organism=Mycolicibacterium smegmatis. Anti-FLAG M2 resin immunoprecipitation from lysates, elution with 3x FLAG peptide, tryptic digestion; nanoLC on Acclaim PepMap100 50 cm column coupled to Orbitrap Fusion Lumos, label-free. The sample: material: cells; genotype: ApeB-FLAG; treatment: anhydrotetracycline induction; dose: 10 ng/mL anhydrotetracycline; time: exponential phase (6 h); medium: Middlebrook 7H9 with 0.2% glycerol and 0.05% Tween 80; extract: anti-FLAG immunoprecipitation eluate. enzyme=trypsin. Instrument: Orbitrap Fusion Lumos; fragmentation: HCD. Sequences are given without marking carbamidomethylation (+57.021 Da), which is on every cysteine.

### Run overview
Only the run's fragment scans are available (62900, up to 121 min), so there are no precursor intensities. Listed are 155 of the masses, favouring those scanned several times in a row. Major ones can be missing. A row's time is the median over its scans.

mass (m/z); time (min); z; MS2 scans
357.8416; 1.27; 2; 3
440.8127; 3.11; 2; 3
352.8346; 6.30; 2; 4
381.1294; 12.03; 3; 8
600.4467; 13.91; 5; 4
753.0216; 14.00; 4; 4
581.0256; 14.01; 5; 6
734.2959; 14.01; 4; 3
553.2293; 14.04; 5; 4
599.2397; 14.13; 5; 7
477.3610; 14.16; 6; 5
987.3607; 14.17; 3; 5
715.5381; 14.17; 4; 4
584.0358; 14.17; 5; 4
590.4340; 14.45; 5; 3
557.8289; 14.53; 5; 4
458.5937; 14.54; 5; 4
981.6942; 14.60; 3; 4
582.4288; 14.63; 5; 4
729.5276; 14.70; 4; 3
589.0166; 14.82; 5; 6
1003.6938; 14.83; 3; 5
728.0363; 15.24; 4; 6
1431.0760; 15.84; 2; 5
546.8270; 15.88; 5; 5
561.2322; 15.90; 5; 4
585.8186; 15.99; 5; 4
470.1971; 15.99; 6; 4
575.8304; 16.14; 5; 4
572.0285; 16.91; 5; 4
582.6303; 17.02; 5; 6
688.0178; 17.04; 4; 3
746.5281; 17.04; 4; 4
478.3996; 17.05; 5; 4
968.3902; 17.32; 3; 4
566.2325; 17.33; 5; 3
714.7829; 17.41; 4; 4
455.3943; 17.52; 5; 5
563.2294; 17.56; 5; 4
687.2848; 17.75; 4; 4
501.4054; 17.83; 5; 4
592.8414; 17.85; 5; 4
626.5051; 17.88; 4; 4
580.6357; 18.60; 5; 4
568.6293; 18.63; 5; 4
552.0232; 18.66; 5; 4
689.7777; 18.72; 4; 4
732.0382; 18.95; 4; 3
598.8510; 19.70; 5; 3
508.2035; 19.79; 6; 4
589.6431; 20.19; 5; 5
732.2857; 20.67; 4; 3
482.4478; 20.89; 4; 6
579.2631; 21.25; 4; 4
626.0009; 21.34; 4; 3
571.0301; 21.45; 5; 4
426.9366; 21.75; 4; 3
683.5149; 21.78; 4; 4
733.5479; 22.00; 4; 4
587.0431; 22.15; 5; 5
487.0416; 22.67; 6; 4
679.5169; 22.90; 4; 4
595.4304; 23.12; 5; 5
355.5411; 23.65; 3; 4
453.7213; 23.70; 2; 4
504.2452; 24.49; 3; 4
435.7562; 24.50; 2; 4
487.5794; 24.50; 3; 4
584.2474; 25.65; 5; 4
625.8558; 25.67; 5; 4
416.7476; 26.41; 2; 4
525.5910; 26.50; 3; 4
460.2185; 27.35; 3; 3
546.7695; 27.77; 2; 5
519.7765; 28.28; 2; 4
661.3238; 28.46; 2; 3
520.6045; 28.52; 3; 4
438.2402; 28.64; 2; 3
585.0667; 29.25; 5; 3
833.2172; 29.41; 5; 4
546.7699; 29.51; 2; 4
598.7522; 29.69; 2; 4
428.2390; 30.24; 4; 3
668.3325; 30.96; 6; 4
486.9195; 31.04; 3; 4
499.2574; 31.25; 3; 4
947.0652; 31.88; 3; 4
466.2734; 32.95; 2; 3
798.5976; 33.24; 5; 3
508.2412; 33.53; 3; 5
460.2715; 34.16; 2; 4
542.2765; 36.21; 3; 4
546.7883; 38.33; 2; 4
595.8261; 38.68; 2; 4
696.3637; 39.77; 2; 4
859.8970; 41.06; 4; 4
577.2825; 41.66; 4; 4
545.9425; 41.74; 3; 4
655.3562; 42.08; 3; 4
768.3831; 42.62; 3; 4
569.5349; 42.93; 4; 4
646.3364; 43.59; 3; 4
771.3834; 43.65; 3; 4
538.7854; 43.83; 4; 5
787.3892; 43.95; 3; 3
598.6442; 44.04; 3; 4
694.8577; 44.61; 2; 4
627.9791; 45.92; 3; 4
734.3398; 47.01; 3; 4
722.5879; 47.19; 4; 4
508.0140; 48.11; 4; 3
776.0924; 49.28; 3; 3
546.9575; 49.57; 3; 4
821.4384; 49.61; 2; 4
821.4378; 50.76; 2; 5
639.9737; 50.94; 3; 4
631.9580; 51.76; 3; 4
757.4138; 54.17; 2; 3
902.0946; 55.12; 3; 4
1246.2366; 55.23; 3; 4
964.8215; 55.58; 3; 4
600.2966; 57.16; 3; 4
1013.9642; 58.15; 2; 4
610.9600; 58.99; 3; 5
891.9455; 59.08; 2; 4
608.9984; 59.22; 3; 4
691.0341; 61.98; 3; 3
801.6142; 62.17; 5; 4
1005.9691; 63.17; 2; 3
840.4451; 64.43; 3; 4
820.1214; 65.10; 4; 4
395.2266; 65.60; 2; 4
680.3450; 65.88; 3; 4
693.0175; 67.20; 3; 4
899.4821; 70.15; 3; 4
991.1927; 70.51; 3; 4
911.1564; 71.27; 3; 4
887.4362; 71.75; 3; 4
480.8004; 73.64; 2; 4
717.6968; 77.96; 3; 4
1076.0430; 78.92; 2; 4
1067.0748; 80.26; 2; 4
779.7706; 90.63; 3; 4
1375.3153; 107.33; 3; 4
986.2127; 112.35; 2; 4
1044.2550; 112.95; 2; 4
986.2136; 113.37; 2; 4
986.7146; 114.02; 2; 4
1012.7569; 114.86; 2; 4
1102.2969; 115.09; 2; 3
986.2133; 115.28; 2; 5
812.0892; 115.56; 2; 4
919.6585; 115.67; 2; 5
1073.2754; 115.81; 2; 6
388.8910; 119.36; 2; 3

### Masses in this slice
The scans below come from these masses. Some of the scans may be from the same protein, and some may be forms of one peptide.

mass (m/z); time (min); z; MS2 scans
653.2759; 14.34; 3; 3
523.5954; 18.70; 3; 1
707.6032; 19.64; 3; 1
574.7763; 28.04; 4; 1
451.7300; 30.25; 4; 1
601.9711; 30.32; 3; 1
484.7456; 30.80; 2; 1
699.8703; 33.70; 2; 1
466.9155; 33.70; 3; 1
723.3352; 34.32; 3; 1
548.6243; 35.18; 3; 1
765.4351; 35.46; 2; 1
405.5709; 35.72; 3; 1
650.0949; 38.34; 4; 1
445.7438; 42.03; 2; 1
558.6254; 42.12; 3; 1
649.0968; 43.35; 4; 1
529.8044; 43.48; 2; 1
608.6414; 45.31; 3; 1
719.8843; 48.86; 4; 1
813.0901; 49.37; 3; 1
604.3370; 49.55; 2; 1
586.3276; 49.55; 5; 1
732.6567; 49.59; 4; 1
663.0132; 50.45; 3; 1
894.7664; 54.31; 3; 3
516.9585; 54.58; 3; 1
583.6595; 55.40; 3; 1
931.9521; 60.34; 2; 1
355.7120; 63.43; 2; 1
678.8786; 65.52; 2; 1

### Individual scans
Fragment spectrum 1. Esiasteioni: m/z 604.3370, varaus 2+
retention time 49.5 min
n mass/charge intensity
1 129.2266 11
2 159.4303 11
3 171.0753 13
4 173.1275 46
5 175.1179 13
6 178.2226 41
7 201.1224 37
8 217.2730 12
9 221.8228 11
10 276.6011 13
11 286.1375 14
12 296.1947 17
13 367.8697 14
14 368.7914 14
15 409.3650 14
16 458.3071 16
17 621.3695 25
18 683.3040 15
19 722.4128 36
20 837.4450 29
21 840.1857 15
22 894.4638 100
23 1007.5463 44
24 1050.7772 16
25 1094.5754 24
Putative peptide: LSIGDTYGLIR
Estimated confidence: 99%
Annotated peaks: 173.1275: a2; 175.1179: y1; 201.1224: b2; 286.1375: int IGD; 296.1947: b3-18; 458.3071: y4; 621.3695: y5; 722.4128: y6; 837.4450: y7; 894.4638: y8; 1007.5463: y9; 1094.5754: y10

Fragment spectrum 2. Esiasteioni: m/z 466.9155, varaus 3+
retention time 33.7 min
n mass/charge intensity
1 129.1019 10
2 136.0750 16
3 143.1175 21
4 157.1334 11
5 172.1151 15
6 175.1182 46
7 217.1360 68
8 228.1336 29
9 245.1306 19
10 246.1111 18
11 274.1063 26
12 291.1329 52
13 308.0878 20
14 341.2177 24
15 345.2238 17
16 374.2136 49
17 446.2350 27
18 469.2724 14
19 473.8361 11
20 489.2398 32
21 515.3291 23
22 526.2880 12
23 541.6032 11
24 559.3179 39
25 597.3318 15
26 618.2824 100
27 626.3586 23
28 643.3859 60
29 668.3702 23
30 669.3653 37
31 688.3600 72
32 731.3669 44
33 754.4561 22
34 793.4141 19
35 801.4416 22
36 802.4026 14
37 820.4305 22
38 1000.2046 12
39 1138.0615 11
Putative peptide: VQIQQAIEDAQR
Estimated confidence: 99%
Annotated peaks: 175.1182: y1; 228.1336: b2; 341.2177: b3; 374.2136: y3; 469.2724: b4; 489.2398: y4; 597.3318: b5; 618.2824: y5; 668.3702: b6; 731.3669: y6; 802.4026: y7

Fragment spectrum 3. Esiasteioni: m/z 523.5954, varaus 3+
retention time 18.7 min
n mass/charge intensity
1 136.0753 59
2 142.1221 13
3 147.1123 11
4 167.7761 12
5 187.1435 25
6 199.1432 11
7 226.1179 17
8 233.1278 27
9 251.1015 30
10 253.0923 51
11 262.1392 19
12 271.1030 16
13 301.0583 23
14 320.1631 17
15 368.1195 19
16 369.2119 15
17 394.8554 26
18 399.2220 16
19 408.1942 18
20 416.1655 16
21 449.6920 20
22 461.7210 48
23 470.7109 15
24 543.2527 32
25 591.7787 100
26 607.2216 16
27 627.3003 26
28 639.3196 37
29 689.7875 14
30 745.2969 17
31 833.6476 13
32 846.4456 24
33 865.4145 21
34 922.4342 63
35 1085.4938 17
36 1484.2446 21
Putative peptide: LTTAPYGPEPHETR
Estimated confidence: 90%
Annotated peaks: 136.0753: imm(Y); 187.1435: a2; 320.1631: y5^2+; 369.2119: b4-18; 461.7210: y8^2+; 543.2527: y9^2+; 591.7787: y10^2+; 627.3003: y11^2+; 639.3196: y5; 865.4145: y7; 922.4342: y8; 1085.4938: y9

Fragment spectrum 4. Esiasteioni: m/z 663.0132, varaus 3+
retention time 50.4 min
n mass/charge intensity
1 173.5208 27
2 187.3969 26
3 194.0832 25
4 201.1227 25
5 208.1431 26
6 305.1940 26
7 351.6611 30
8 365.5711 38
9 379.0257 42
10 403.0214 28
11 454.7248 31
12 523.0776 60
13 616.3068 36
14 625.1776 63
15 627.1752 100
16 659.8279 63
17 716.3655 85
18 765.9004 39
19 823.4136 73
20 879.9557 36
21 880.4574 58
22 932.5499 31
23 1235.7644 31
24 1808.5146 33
Putative peptide: EVLDVISGELASTRPMNR
Estimated confidence: 90%
Annotated peaks: 201.1227: a2; 616.3068: y11^2+; 659.8279: y12^2+; 716.3655: y13^2+; 765.9004: y14^2+; 823.4136: y15^2+; 879.9557: y16^2+; 880.4574: y16^2+ M+1

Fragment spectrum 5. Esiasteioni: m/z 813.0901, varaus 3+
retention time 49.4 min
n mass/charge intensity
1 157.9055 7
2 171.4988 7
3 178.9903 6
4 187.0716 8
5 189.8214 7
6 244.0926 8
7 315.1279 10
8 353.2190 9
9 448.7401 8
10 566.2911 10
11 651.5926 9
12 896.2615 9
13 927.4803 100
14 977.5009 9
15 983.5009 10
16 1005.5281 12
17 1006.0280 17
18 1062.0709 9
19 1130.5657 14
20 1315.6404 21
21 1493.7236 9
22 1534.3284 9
Putative peptide: ADQLGVPLSQLGQFSGHGAQLSAR
Estimated confidence: 90%
Annotated peaks: 187.0716: b2; 244.0926: int DQ; 315.1279: b3; 448.7401: y9^2+; 566.2911: b6-18; 927.4803: y18^2+; 983.5009: y10; 1005.5281: y20^2+; 1006.0280: y20^2+ M+1; 1062.0709: y21^2+; 1130.5657: y11; 1315.6404: y13

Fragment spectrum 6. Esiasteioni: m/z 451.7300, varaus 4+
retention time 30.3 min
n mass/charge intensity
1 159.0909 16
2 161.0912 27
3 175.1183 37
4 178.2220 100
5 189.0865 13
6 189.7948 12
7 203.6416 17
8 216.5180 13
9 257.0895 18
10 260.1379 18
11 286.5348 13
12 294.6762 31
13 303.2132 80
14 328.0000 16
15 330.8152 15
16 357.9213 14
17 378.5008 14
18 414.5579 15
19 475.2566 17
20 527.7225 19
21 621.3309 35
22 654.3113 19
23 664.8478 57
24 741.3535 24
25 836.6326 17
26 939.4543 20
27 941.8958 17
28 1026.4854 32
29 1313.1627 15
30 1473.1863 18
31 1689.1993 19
Putative peptide: TSTWSPDRLGDLGDKR
Estimated confidence: 90%
Annotated peaks: 159.0909: y4^3+; 161.0912: a2; 175.1183: y1; 189.0865: b2; 294.6762: y5^2+; 303.2132: y2; 414.5579: y11^3+; 475.2566: y4; 621.3309: y11^2+; 664.8478: y12^2+

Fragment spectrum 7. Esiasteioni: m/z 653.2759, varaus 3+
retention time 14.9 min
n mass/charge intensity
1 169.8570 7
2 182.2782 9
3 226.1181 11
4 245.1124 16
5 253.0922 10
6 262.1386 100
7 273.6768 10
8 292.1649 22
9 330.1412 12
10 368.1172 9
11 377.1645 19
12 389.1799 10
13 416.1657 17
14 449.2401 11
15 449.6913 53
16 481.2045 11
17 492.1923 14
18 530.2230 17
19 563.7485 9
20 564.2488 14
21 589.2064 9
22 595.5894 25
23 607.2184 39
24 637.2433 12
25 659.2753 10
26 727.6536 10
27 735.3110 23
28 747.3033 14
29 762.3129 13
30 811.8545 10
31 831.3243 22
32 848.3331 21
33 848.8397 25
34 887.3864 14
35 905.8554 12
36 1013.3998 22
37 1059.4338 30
Putative peptide: unassigned

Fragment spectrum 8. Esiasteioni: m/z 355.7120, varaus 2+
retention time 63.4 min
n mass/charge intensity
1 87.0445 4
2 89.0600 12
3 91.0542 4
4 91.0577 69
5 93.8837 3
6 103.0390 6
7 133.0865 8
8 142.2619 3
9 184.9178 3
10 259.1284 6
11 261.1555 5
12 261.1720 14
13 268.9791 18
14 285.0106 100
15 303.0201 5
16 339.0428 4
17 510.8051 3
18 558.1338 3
Putative peptide: unknown

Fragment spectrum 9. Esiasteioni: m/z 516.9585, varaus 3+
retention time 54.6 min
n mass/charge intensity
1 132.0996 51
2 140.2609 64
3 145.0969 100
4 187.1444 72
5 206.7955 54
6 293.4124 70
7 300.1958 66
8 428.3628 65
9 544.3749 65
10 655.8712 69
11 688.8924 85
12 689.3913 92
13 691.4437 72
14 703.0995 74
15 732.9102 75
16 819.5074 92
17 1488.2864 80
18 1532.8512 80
Putative peptide: ATLEDSLQFVLGKK
Estimated confidence: 90%
Annotated peaks: 145.0969: a2; 544.3749: y5; 688.8924: y12^2+; 689.3913: y12^2+ M+1; 691.4437: y6; 819.5074: y7

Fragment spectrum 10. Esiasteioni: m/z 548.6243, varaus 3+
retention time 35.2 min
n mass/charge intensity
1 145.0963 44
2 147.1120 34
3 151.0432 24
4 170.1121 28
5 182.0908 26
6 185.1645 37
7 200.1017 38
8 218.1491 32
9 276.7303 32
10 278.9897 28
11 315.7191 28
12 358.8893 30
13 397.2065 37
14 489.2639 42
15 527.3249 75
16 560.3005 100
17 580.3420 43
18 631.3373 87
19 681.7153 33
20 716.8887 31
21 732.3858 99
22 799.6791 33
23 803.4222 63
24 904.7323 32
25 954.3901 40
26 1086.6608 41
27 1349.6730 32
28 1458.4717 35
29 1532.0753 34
Putative peptide: QALTLADQATAAGDVAK
Estimated confidence: 99%
Annotated peaks: 147.1120: y1; 182.0908: b2-18; 200.1017: b2; 218.1491: y2; 397.2065: b4-17; 489.2639: y5; 560.3005: y6; 580.3420: b6-18; 631.3373: y7; 732.3858: y8; 803.4222: y9

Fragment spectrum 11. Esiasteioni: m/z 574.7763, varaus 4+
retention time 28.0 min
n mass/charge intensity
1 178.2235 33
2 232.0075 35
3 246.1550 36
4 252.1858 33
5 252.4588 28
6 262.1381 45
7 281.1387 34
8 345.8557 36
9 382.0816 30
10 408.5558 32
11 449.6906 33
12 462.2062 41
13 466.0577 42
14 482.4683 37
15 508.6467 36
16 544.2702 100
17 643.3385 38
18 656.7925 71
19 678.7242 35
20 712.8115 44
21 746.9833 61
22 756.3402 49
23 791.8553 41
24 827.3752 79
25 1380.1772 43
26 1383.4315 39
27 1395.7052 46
Putative peptide: KSAEQVAAAQADYEKEMAEAR
Estimated confidence: 90%
Annotated peaks: 246.1550: y2; 544.2702: b5; 643.3385: b6; 656.7925: y11^2+; 756.3402: y13^2+; 791.8553: y14^2+; 827.3752: y15^2+

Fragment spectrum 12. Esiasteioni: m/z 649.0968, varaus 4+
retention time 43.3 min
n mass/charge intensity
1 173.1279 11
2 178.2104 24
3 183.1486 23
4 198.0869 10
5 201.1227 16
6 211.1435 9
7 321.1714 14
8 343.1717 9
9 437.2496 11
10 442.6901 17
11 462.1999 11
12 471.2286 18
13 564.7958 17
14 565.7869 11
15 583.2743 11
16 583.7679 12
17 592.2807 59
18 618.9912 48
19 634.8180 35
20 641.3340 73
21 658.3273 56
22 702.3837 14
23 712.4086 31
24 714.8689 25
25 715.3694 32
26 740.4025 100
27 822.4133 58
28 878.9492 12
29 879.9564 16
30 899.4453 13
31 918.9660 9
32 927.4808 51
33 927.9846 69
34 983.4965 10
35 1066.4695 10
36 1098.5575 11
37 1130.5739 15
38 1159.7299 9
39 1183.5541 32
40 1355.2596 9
Against scan 5, this peptide measures about 156.11 Da heavier. The peaks in common include scan 5's y10, y11 and y18^2+. Shifted by that mass: that scan's b2 to 343.1717 (b3 here), b3 to 471.2286 (b4 here).
Putative peptide: RADQLGVPLSQLGQFSGHGAQLSAR
Estimated confidence: 90%
Annotated peaks: 173.1279: int LS-28; 183.1486: int PL-28; 201.1227: int LS; 211.1435: int PL; 321.1714: b6^2+; 343.1717: b3; 471.2286: b4; 565.7869: y11^2+; 641.3340: b6; 658.3273: y13^2+; 702.3837: y7; 712.4086: a7; 714.8689: y14^2+; 715.3694: y14^2+ M+1; 740.4025: b7; 822.4133: y16^2+; 878.9492: y17^2+; 918.9660: y18-17^2+; 927.4808: y18^2+; 927.9846: y18^2+ M+1; 983.4965: y10; 1130.5739: y11

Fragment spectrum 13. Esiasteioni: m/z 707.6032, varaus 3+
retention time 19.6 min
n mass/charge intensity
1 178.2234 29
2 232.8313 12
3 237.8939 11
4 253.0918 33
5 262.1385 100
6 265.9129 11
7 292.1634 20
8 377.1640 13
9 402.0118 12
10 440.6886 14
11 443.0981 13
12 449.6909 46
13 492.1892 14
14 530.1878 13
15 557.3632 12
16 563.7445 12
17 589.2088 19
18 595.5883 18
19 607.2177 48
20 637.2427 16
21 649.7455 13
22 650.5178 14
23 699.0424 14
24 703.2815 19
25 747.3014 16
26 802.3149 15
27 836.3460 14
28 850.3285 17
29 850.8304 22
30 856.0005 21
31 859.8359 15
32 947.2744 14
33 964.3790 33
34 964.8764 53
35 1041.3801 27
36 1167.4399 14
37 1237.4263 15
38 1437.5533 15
Putative peptide: no peptide assigned

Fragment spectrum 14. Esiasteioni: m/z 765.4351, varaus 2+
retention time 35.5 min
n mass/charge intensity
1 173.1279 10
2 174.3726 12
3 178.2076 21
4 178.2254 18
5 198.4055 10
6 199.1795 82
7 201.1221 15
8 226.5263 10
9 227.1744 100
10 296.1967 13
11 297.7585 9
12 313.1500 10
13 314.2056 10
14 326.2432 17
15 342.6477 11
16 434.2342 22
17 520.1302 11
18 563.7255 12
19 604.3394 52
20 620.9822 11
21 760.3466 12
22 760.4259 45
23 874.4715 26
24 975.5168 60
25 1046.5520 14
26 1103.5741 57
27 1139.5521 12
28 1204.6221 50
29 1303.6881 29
Putative peptide: IIVTGATNGVGLGTTR
Estimated confidence: 99%
Annotated peaks: 173.1279: int VT-28; 199.1795: a2; 201.1221: int VT; 227.1744: b2; 296.1967: int IVT-18; 314.2056: int IVT; 326.2432: b3; 434.2342: y4; 604.3394: y6; 760.4259: y8; 874.4715: y9; 975.5168: y10; 1046.5520: y11; 1103.5741: y12; 1204.6221: y13; 1303.6881: y14

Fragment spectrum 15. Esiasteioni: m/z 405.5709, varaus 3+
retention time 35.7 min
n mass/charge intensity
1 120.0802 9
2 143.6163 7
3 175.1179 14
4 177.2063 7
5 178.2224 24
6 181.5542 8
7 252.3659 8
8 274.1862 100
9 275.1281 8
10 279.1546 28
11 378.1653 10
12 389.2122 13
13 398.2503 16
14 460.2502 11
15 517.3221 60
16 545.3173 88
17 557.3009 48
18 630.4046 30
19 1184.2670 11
Putative peptide: RLAGFLPADVR
Estimated confidence: 99%
Annotated peaks: 120.0802: imm(F); 175.1179: y1; 274.1862: y2; 279.1546: y5^2+; 389.2122: y3; 398.2503: b4; 460.2502: y4; 517.3221: a5; 545.3173: b5; 557.3009: y5

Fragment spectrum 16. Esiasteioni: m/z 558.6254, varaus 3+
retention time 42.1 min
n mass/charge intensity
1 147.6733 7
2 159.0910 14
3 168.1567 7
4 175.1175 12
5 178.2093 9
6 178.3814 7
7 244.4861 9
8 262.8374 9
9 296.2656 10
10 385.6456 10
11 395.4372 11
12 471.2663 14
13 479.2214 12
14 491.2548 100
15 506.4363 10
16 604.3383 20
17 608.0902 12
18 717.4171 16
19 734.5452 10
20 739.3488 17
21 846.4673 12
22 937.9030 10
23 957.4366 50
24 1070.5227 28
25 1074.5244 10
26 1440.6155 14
Putative peptide: RSPEWTAELLGATSR
Estimated confidence: 90%
Annotated peaks: 159.0910: imm(W); 175.1175: y1; 479.2214: b8^2+; 491.2548: y5; 604.3383: y6; 717.4171: y7; 739.3488: b6-18; 846.4673: y8; 957.4366: b8; 1070.5227: b9

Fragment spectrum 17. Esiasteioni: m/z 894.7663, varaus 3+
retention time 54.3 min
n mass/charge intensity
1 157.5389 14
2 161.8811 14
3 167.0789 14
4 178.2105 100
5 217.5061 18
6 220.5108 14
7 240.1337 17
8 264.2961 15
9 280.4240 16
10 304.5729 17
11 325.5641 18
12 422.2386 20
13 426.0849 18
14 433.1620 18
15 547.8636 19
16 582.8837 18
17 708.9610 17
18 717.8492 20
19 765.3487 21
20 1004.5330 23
Putative peptide: unidentified

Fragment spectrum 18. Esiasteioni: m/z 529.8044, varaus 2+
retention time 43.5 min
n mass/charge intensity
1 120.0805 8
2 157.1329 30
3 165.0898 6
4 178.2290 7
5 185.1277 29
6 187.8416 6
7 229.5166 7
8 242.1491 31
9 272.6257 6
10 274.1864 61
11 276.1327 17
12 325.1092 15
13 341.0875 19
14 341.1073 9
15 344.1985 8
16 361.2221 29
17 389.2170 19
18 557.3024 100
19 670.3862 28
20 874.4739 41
Relative to scan 15, this peptide measures about 156.10 Da lighter. Shared peaks include scan 15's y2 and y5. Moved by the same mass: that scan's b4 to 242.1491 (b3 here), b5 to 389.2170 (b4 here).
Putative peptide: LAGFLPADVR
Estimated confidence: 99%
Annotated peaks: 120.0805: imm(F); 157.1329: a2; 185.1277: b2; 242.1491: b3; 274.1864: y2; 276.1327: int AGF; 361.2221: a4; 389.2170: b4; 557.3024: y5; 670.3862: b7; 874.4739: y8

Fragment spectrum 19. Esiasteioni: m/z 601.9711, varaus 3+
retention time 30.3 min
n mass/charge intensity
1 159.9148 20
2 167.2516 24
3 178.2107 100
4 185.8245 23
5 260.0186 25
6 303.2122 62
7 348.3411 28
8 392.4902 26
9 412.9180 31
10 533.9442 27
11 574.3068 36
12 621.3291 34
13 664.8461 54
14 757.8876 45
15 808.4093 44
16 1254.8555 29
The same neutral mass as scan 6, in a different charge state and at about the same time. The peaks in common include that scan's y2, y11^2+ and y12^2+.
Putative peptide: TSTWSPDRLGDLGDKR
Estimated confidence: 90%
Annotated peaks: 303.2122: y2; 621.3291: y11^2+; 664.8461: y12^2+; 757.8876: y13^2+; 808.4093: y14^2+

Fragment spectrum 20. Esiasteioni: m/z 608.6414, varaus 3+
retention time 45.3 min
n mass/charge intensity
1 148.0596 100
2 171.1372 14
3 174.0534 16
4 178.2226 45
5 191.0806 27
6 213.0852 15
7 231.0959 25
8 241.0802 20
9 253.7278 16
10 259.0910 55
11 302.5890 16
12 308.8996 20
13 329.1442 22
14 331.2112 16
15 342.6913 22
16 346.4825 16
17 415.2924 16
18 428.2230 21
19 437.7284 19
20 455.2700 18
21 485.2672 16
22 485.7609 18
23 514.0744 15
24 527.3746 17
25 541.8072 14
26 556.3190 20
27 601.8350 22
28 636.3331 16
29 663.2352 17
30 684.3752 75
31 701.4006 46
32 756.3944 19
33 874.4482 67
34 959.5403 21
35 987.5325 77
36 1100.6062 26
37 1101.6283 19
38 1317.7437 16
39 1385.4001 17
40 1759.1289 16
Putative peptide: no peptide assigned

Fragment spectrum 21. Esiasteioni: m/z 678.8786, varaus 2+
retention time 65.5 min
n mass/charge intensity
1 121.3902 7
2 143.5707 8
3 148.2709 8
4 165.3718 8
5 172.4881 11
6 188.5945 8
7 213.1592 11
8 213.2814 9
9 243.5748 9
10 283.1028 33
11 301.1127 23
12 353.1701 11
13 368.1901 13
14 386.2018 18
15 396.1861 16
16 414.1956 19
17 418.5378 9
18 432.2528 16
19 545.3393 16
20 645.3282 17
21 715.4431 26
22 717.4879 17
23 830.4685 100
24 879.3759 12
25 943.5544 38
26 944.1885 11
Putative peptide: EGNLIDGLISAVR
Estimated confidence: 99%
Annotated peaks: 283.1028: b3-18; 301.1127: b3; 386.2018: a4; 396.1861: b4-18; 414.1956: b4; 432.2528: y4; 545.3393: y5; 715.4431: y7; 830.4685: y8; 943.5544: y9

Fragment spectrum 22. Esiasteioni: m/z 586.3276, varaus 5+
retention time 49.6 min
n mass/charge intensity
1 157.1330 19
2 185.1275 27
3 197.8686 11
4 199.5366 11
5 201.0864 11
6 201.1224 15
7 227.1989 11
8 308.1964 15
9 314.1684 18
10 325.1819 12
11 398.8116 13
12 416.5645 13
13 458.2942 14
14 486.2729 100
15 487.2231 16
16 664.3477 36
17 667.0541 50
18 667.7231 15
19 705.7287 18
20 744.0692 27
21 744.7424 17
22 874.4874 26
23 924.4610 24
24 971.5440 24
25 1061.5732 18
Putative peptide: LAEVAGELIDKLHTGGPAALPPLPHSAPR
Estimated confidence: 60%
Annotated peaks: 157.1330: a2; 185.1275: b2; 201.0864: int AE; 308.1964: int LPP; 314.1684: b3; 486.2729: y9^2+; 664.3477: y6; 874.4874: y8; 971.5440: y9

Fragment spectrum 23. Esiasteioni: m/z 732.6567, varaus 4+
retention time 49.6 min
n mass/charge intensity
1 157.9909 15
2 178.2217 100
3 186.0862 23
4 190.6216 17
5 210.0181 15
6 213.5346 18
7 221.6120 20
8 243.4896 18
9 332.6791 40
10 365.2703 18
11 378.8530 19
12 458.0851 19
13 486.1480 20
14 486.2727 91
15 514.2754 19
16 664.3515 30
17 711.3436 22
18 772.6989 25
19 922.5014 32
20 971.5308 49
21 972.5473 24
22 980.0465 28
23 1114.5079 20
Putative peptide: LAEVAGELIDKLHTGGPAALPPLPHSAPR
Estimated confidence: 60%
Annotated peaks: 332.6791: y6^2+; 486.2727: y9^2+; 664.3515: y6; 922.5014: b19^2+; 971.5308: y9

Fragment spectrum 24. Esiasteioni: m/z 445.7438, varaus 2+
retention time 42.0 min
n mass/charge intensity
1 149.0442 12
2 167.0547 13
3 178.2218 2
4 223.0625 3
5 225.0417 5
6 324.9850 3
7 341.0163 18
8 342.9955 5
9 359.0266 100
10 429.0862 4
Putative peptide: M(ox)LWSLPK
Estimated confidence: 60%
Annotated peaks: none made

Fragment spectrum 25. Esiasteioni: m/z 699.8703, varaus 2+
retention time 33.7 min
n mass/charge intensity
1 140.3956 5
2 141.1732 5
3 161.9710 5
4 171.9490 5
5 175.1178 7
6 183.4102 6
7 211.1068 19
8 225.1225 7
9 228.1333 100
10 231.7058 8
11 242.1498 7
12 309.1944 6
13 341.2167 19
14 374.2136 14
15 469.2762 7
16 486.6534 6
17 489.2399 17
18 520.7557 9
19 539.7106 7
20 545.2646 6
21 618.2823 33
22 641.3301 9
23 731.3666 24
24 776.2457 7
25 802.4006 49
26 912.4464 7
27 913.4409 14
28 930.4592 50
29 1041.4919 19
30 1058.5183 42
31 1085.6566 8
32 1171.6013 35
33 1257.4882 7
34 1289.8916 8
The same neutral mass as scan 2, at another charge and at about the same time. Shared peaks include scan 2's b3, b4, y1, y3, y4, y5, y6 and y7.
Putative peptide: VQIQQAIEDAQR
Estimated confidence: 99%
Annotated peaks: 175.1178: y1; 211.1068: b2-17; 228.1333: b2; 242.1498: int QI; 341.2167: b3; 374.2136: y3; 469.2762: b4; 489.2399: y4; 520.7557: y9-18^2+; 618.2823: y5; 641.3301: y11-18^2+; 731.3666: y6; 802.4006: y7; 912.4464: y8-18; 913.4409: y8-17; 930.4592: y8; 1041.4919: y9-17; 1058.5183: y9; 1171.6013: y10

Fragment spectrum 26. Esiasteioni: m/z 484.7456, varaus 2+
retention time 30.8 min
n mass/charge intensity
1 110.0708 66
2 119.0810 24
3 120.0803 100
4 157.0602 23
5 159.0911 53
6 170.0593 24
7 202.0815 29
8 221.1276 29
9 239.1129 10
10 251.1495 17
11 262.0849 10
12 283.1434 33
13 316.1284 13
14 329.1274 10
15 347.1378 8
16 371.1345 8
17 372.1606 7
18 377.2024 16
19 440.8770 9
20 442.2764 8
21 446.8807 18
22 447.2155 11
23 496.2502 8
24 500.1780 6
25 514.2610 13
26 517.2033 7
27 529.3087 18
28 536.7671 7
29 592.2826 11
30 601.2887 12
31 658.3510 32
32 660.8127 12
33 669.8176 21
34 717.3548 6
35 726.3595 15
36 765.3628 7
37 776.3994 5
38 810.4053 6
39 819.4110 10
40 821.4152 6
Putative peptide: no reliable match

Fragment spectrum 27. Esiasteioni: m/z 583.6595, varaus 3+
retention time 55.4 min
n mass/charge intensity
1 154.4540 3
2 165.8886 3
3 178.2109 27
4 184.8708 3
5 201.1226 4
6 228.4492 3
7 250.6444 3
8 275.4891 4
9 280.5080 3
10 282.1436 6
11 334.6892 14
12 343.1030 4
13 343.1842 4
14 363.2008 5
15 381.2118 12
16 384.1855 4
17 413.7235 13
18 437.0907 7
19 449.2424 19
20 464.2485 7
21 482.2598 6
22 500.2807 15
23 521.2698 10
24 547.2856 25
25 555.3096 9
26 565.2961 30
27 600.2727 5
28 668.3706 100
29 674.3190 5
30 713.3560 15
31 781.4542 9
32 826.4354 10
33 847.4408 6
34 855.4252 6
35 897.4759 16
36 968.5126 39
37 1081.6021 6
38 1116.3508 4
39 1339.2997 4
Putative peptide: DRVNDILAALPAPERV
Estimated confidence: 90%
Annotated peaks: 250.6444: y4^2+; 334.6892: y6^2+; 413.7235: b7^2+; 449.2424: b8^2+; 500.2807: y4; 600.2727: b5; 668.3706: y6; 713.3560: b6; 781.4542: y7; 826.4354: b7; 897.4759: b8; 968.5126: b9; 1081.6021: b10

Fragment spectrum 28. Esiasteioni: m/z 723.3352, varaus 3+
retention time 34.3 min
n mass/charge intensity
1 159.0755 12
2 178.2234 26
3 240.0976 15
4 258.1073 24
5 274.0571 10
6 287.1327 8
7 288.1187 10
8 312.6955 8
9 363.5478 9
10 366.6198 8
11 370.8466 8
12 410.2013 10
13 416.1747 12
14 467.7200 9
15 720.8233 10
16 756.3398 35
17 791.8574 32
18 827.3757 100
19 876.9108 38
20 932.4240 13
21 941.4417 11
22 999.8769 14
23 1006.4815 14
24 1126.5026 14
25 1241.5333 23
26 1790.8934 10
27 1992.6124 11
Compared with scan 11, this peptide measures about 128.09 Da lighter. Recurring here: scan 11's y13^2+, y14^2+ and y15^2+. Shifted by that mass: that scan's b5 to 416.1747 (b4 here).
Putative peptide: SAEQVAAAQADYEKEMAEAR
Estimated confidence: 90%
Annotated peaks: 159.0755: b2; 240.0976: int EQ-18; 258.1073: int EQ; 288.1187: b3; 416.1747: b4; 720.8233: y12^2+; 756.3398: y13^2+; 791.8574: y14^2+; 827.3757: y15^2+; 876.9108: y16^2+; 932.4240: y17-17^2+; 1241.5333: y10

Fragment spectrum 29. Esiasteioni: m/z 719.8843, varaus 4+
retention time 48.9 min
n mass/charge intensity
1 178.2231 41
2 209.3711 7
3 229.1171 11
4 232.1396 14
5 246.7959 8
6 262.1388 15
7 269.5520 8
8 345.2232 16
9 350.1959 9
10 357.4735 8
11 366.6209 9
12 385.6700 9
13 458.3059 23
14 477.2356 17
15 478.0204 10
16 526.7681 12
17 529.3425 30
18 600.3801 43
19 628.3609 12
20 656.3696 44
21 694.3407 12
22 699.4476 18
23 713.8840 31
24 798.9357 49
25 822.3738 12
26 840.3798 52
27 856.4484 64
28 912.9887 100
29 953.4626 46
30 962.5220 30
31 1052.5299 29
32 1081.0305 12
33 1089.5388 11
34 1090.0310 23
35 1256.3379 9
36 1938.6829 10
Putative peptide: TVHETSAGGLVIDGIDGPKDSQVAALIGR
Estimated confidence: 90%
Annotated peaks: 229.1171: int ID; 232.1396: y2; 345.2232: y3; 458.3059: y4; 477.2356: b10^2+; 526.7681: b11^2+; 529.3425: y5; 600.3801: y6; 656.3696: y13^2+; 699.4476: y7; 713.8840: y14^2+; 798.9357: y16^2+; 822.3738: b9-18; 840.3798: b9; 856.4484: y17^2+; 912.9887: y18^2+; 953.4626: b10; 962.5220: y19^2+; 1052.5299: b11; 1089.5388: b22^2+; 1090.0310: b22^2+ M+1

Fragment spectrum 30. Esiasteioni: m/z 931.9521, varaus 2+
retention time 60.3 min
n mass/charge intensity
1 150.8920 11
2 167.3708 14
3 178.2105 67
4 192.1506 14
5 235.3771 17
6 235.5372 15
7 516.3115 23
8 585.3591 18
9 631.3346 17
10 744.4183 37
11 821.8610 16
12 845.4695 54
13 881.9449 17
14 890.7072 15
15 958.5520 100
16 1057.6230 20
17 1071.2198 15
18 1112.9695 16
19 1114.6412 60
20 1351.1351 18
Putative peptide: ADSSGDDTGVLTLDELVR
Estimated confidence: 90%
Annotated peaks: 516.3115: y4; 631.3346: y5; 744.4183: y6; 845.4695: y7; 958.5520: y8; 1057.6230: y9; 1114.6412: y10

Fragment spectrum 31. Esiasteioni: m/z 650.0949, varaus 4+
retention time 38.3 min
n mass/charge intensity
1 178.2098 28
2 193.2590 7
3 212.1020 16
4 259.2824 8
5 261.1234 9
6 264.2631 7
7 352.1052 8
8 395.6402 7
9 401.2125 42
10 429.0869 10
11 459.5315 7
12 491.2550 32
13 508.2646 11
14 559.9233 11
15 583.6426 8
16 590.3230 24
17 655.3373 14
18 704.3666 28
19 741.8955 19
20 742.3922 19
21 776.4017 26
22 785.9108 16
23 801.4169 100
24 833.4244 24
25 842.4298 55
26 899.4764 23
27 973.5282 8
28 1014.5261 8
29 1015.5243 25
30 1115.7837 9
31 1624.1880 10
Putative peptide: SPVVTHLTHPGWVASNLPNVSQTR
Estimated confidence: 90%
Annotated peaks: 212.1020: int PN; 401.2125: y7^2+; 491.2550: y4; 590.3230: y5; 704.3666: y6; 741.8955: b14^2+; 742.3922: b14^2+ M+1; 776.4017: b15-18^2+; 801.4169: y7; 833.4244: b16-18^2+; 842.4298: b16^2+

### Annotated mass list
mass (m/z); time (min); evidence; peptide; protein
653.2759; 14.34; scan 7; not assigned; -
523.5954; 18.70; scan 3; LTTAPYGPEPHETR; truA
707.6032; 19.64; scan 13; not assigned; -
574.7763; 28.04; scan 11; KSAEQVAAAQADYEKEMAEAR; atpF
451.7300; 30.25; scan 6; TSTWSPDRLGDLGDKR; Short-chain dehydrogenase/reductase SDR (I7GB26)
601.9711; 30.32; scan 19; TSTWSPDRLGDLGDKR; Short-chain dehydrogenase/reductase SDR (I7GB26)
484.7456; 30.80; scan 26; not assigned; -
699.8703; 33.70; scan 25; VQIQQAIEDAQR; 35 kDa protein (A0QVU2)
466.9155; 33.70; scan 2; VQIQQAIEDAQR; 35 kDa protein (A0QVU2)
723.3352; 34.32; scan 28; SAEQVAAAQADYEKEMAEAR; atpF
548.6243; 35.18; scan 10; QALTLADQATAAGDVAK; 35 kDa protein (A0QVU2)
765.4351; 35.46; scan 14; IIVTGATNGVGLGTTR; Short-chain dehydrogenase/reductase SDR (I7GB26)
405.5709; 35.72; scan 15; RLAGFLPADVR; truA
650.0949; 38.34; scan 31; SPVVTHLTHPGWVASNLPNVSQTR; Short-chain dehydrogenase/reductase SDR (I7GB26)
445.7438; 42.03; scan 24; M(ox)LWSLPK (uncertain); MutT/NUDIX family protein (I7FW08), if the peptide is right
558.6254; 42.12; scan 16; RSPEWTAELLGATSR; truA
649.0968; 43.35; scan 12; RADQLGVPLSQLGQFSGHGAQLSAR; Uncharacterized protein (A0R659)
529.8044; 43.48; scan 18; LAGFLPADVR; truA
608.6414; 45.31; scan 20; not assigned; -
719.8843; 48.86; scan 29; TVHETSAGGLVIDGIDGPKDSQVAALIGR; MutT/NUDIX family protein (I7FW08)
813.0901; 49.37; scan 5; ADQLGVPLSQLGQFSGHGAQLSAR; Uncharacterized protein (A0R659)
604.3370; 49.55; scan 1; LSIGDTYGLIR; psd
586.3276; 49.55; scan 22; LAEVAGELIDKLHTGGPAALPPLPHSAPR (uncertain); MutT/NUDIX family protein (I7FW08), if the peptide is right
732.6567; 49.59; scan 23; LAEVAGELIDKLHTGGPAALPPLPHSAPR (uncertain); MutT/NUDIX family protein (I7FW08), if the peptide is right
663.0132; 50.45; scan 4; EVLDVISGELASTRPMNR; recG
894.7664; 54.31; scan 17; not assigned; -
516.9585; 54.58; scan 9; ATLEDSLQFVLGKK; recG
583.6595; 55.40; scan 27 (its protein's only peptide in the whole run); DRVNDILAALPAPERV; NAD(P) transhydrogenase subunit beta (I7FVJ9) (rests on one peptide)
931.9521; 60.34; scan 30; ADSSGDDTGVLTLDELVR; glpQ1
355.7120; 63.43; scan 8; not assigned; -
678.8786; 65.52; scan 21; EGNLIDGLISAVR; MSMEG_4692

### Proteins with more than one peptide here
- Scans 2, 10 and 25: 2 peptides of 35 kDa protein (MSMEG_2695, A0QVU2). These scans cover residues 28-39 and 78-94 of its 279 residues.
- Scans 3, 15, 16 and 18: 4 peptides of tRNA pseudouridine synthase A (truA, I7FGI9). These scans cover residues 112-122, 148-161 and 245-259 of its 302 residues.
- Scans 4 and 9: 2 peptides of ATP-dependent DNA helicase RecG (recG, A0QV05). These scans cover residues 3-16 and 303-320 of its 753 residues.
- Scans 5 and 12: 2 peptides of Uncharacterized protein (MSMEG_6434, A0R659). These scans cover residues 119-143 of its 218 residues.
- Scans 6, 14, 19 and 31: 3 peptides of Short-chain dehydrogenase/reductase SDR (MSMEI_6381, I7GB26). These scans cover residues 2-33 and 192-215 of its 300 residues.
- Scans 11 and 28: 2 peptides of ATP synthase subunit b (atpF, A0R204). These scans cover residues 73-93 of its 170 residues.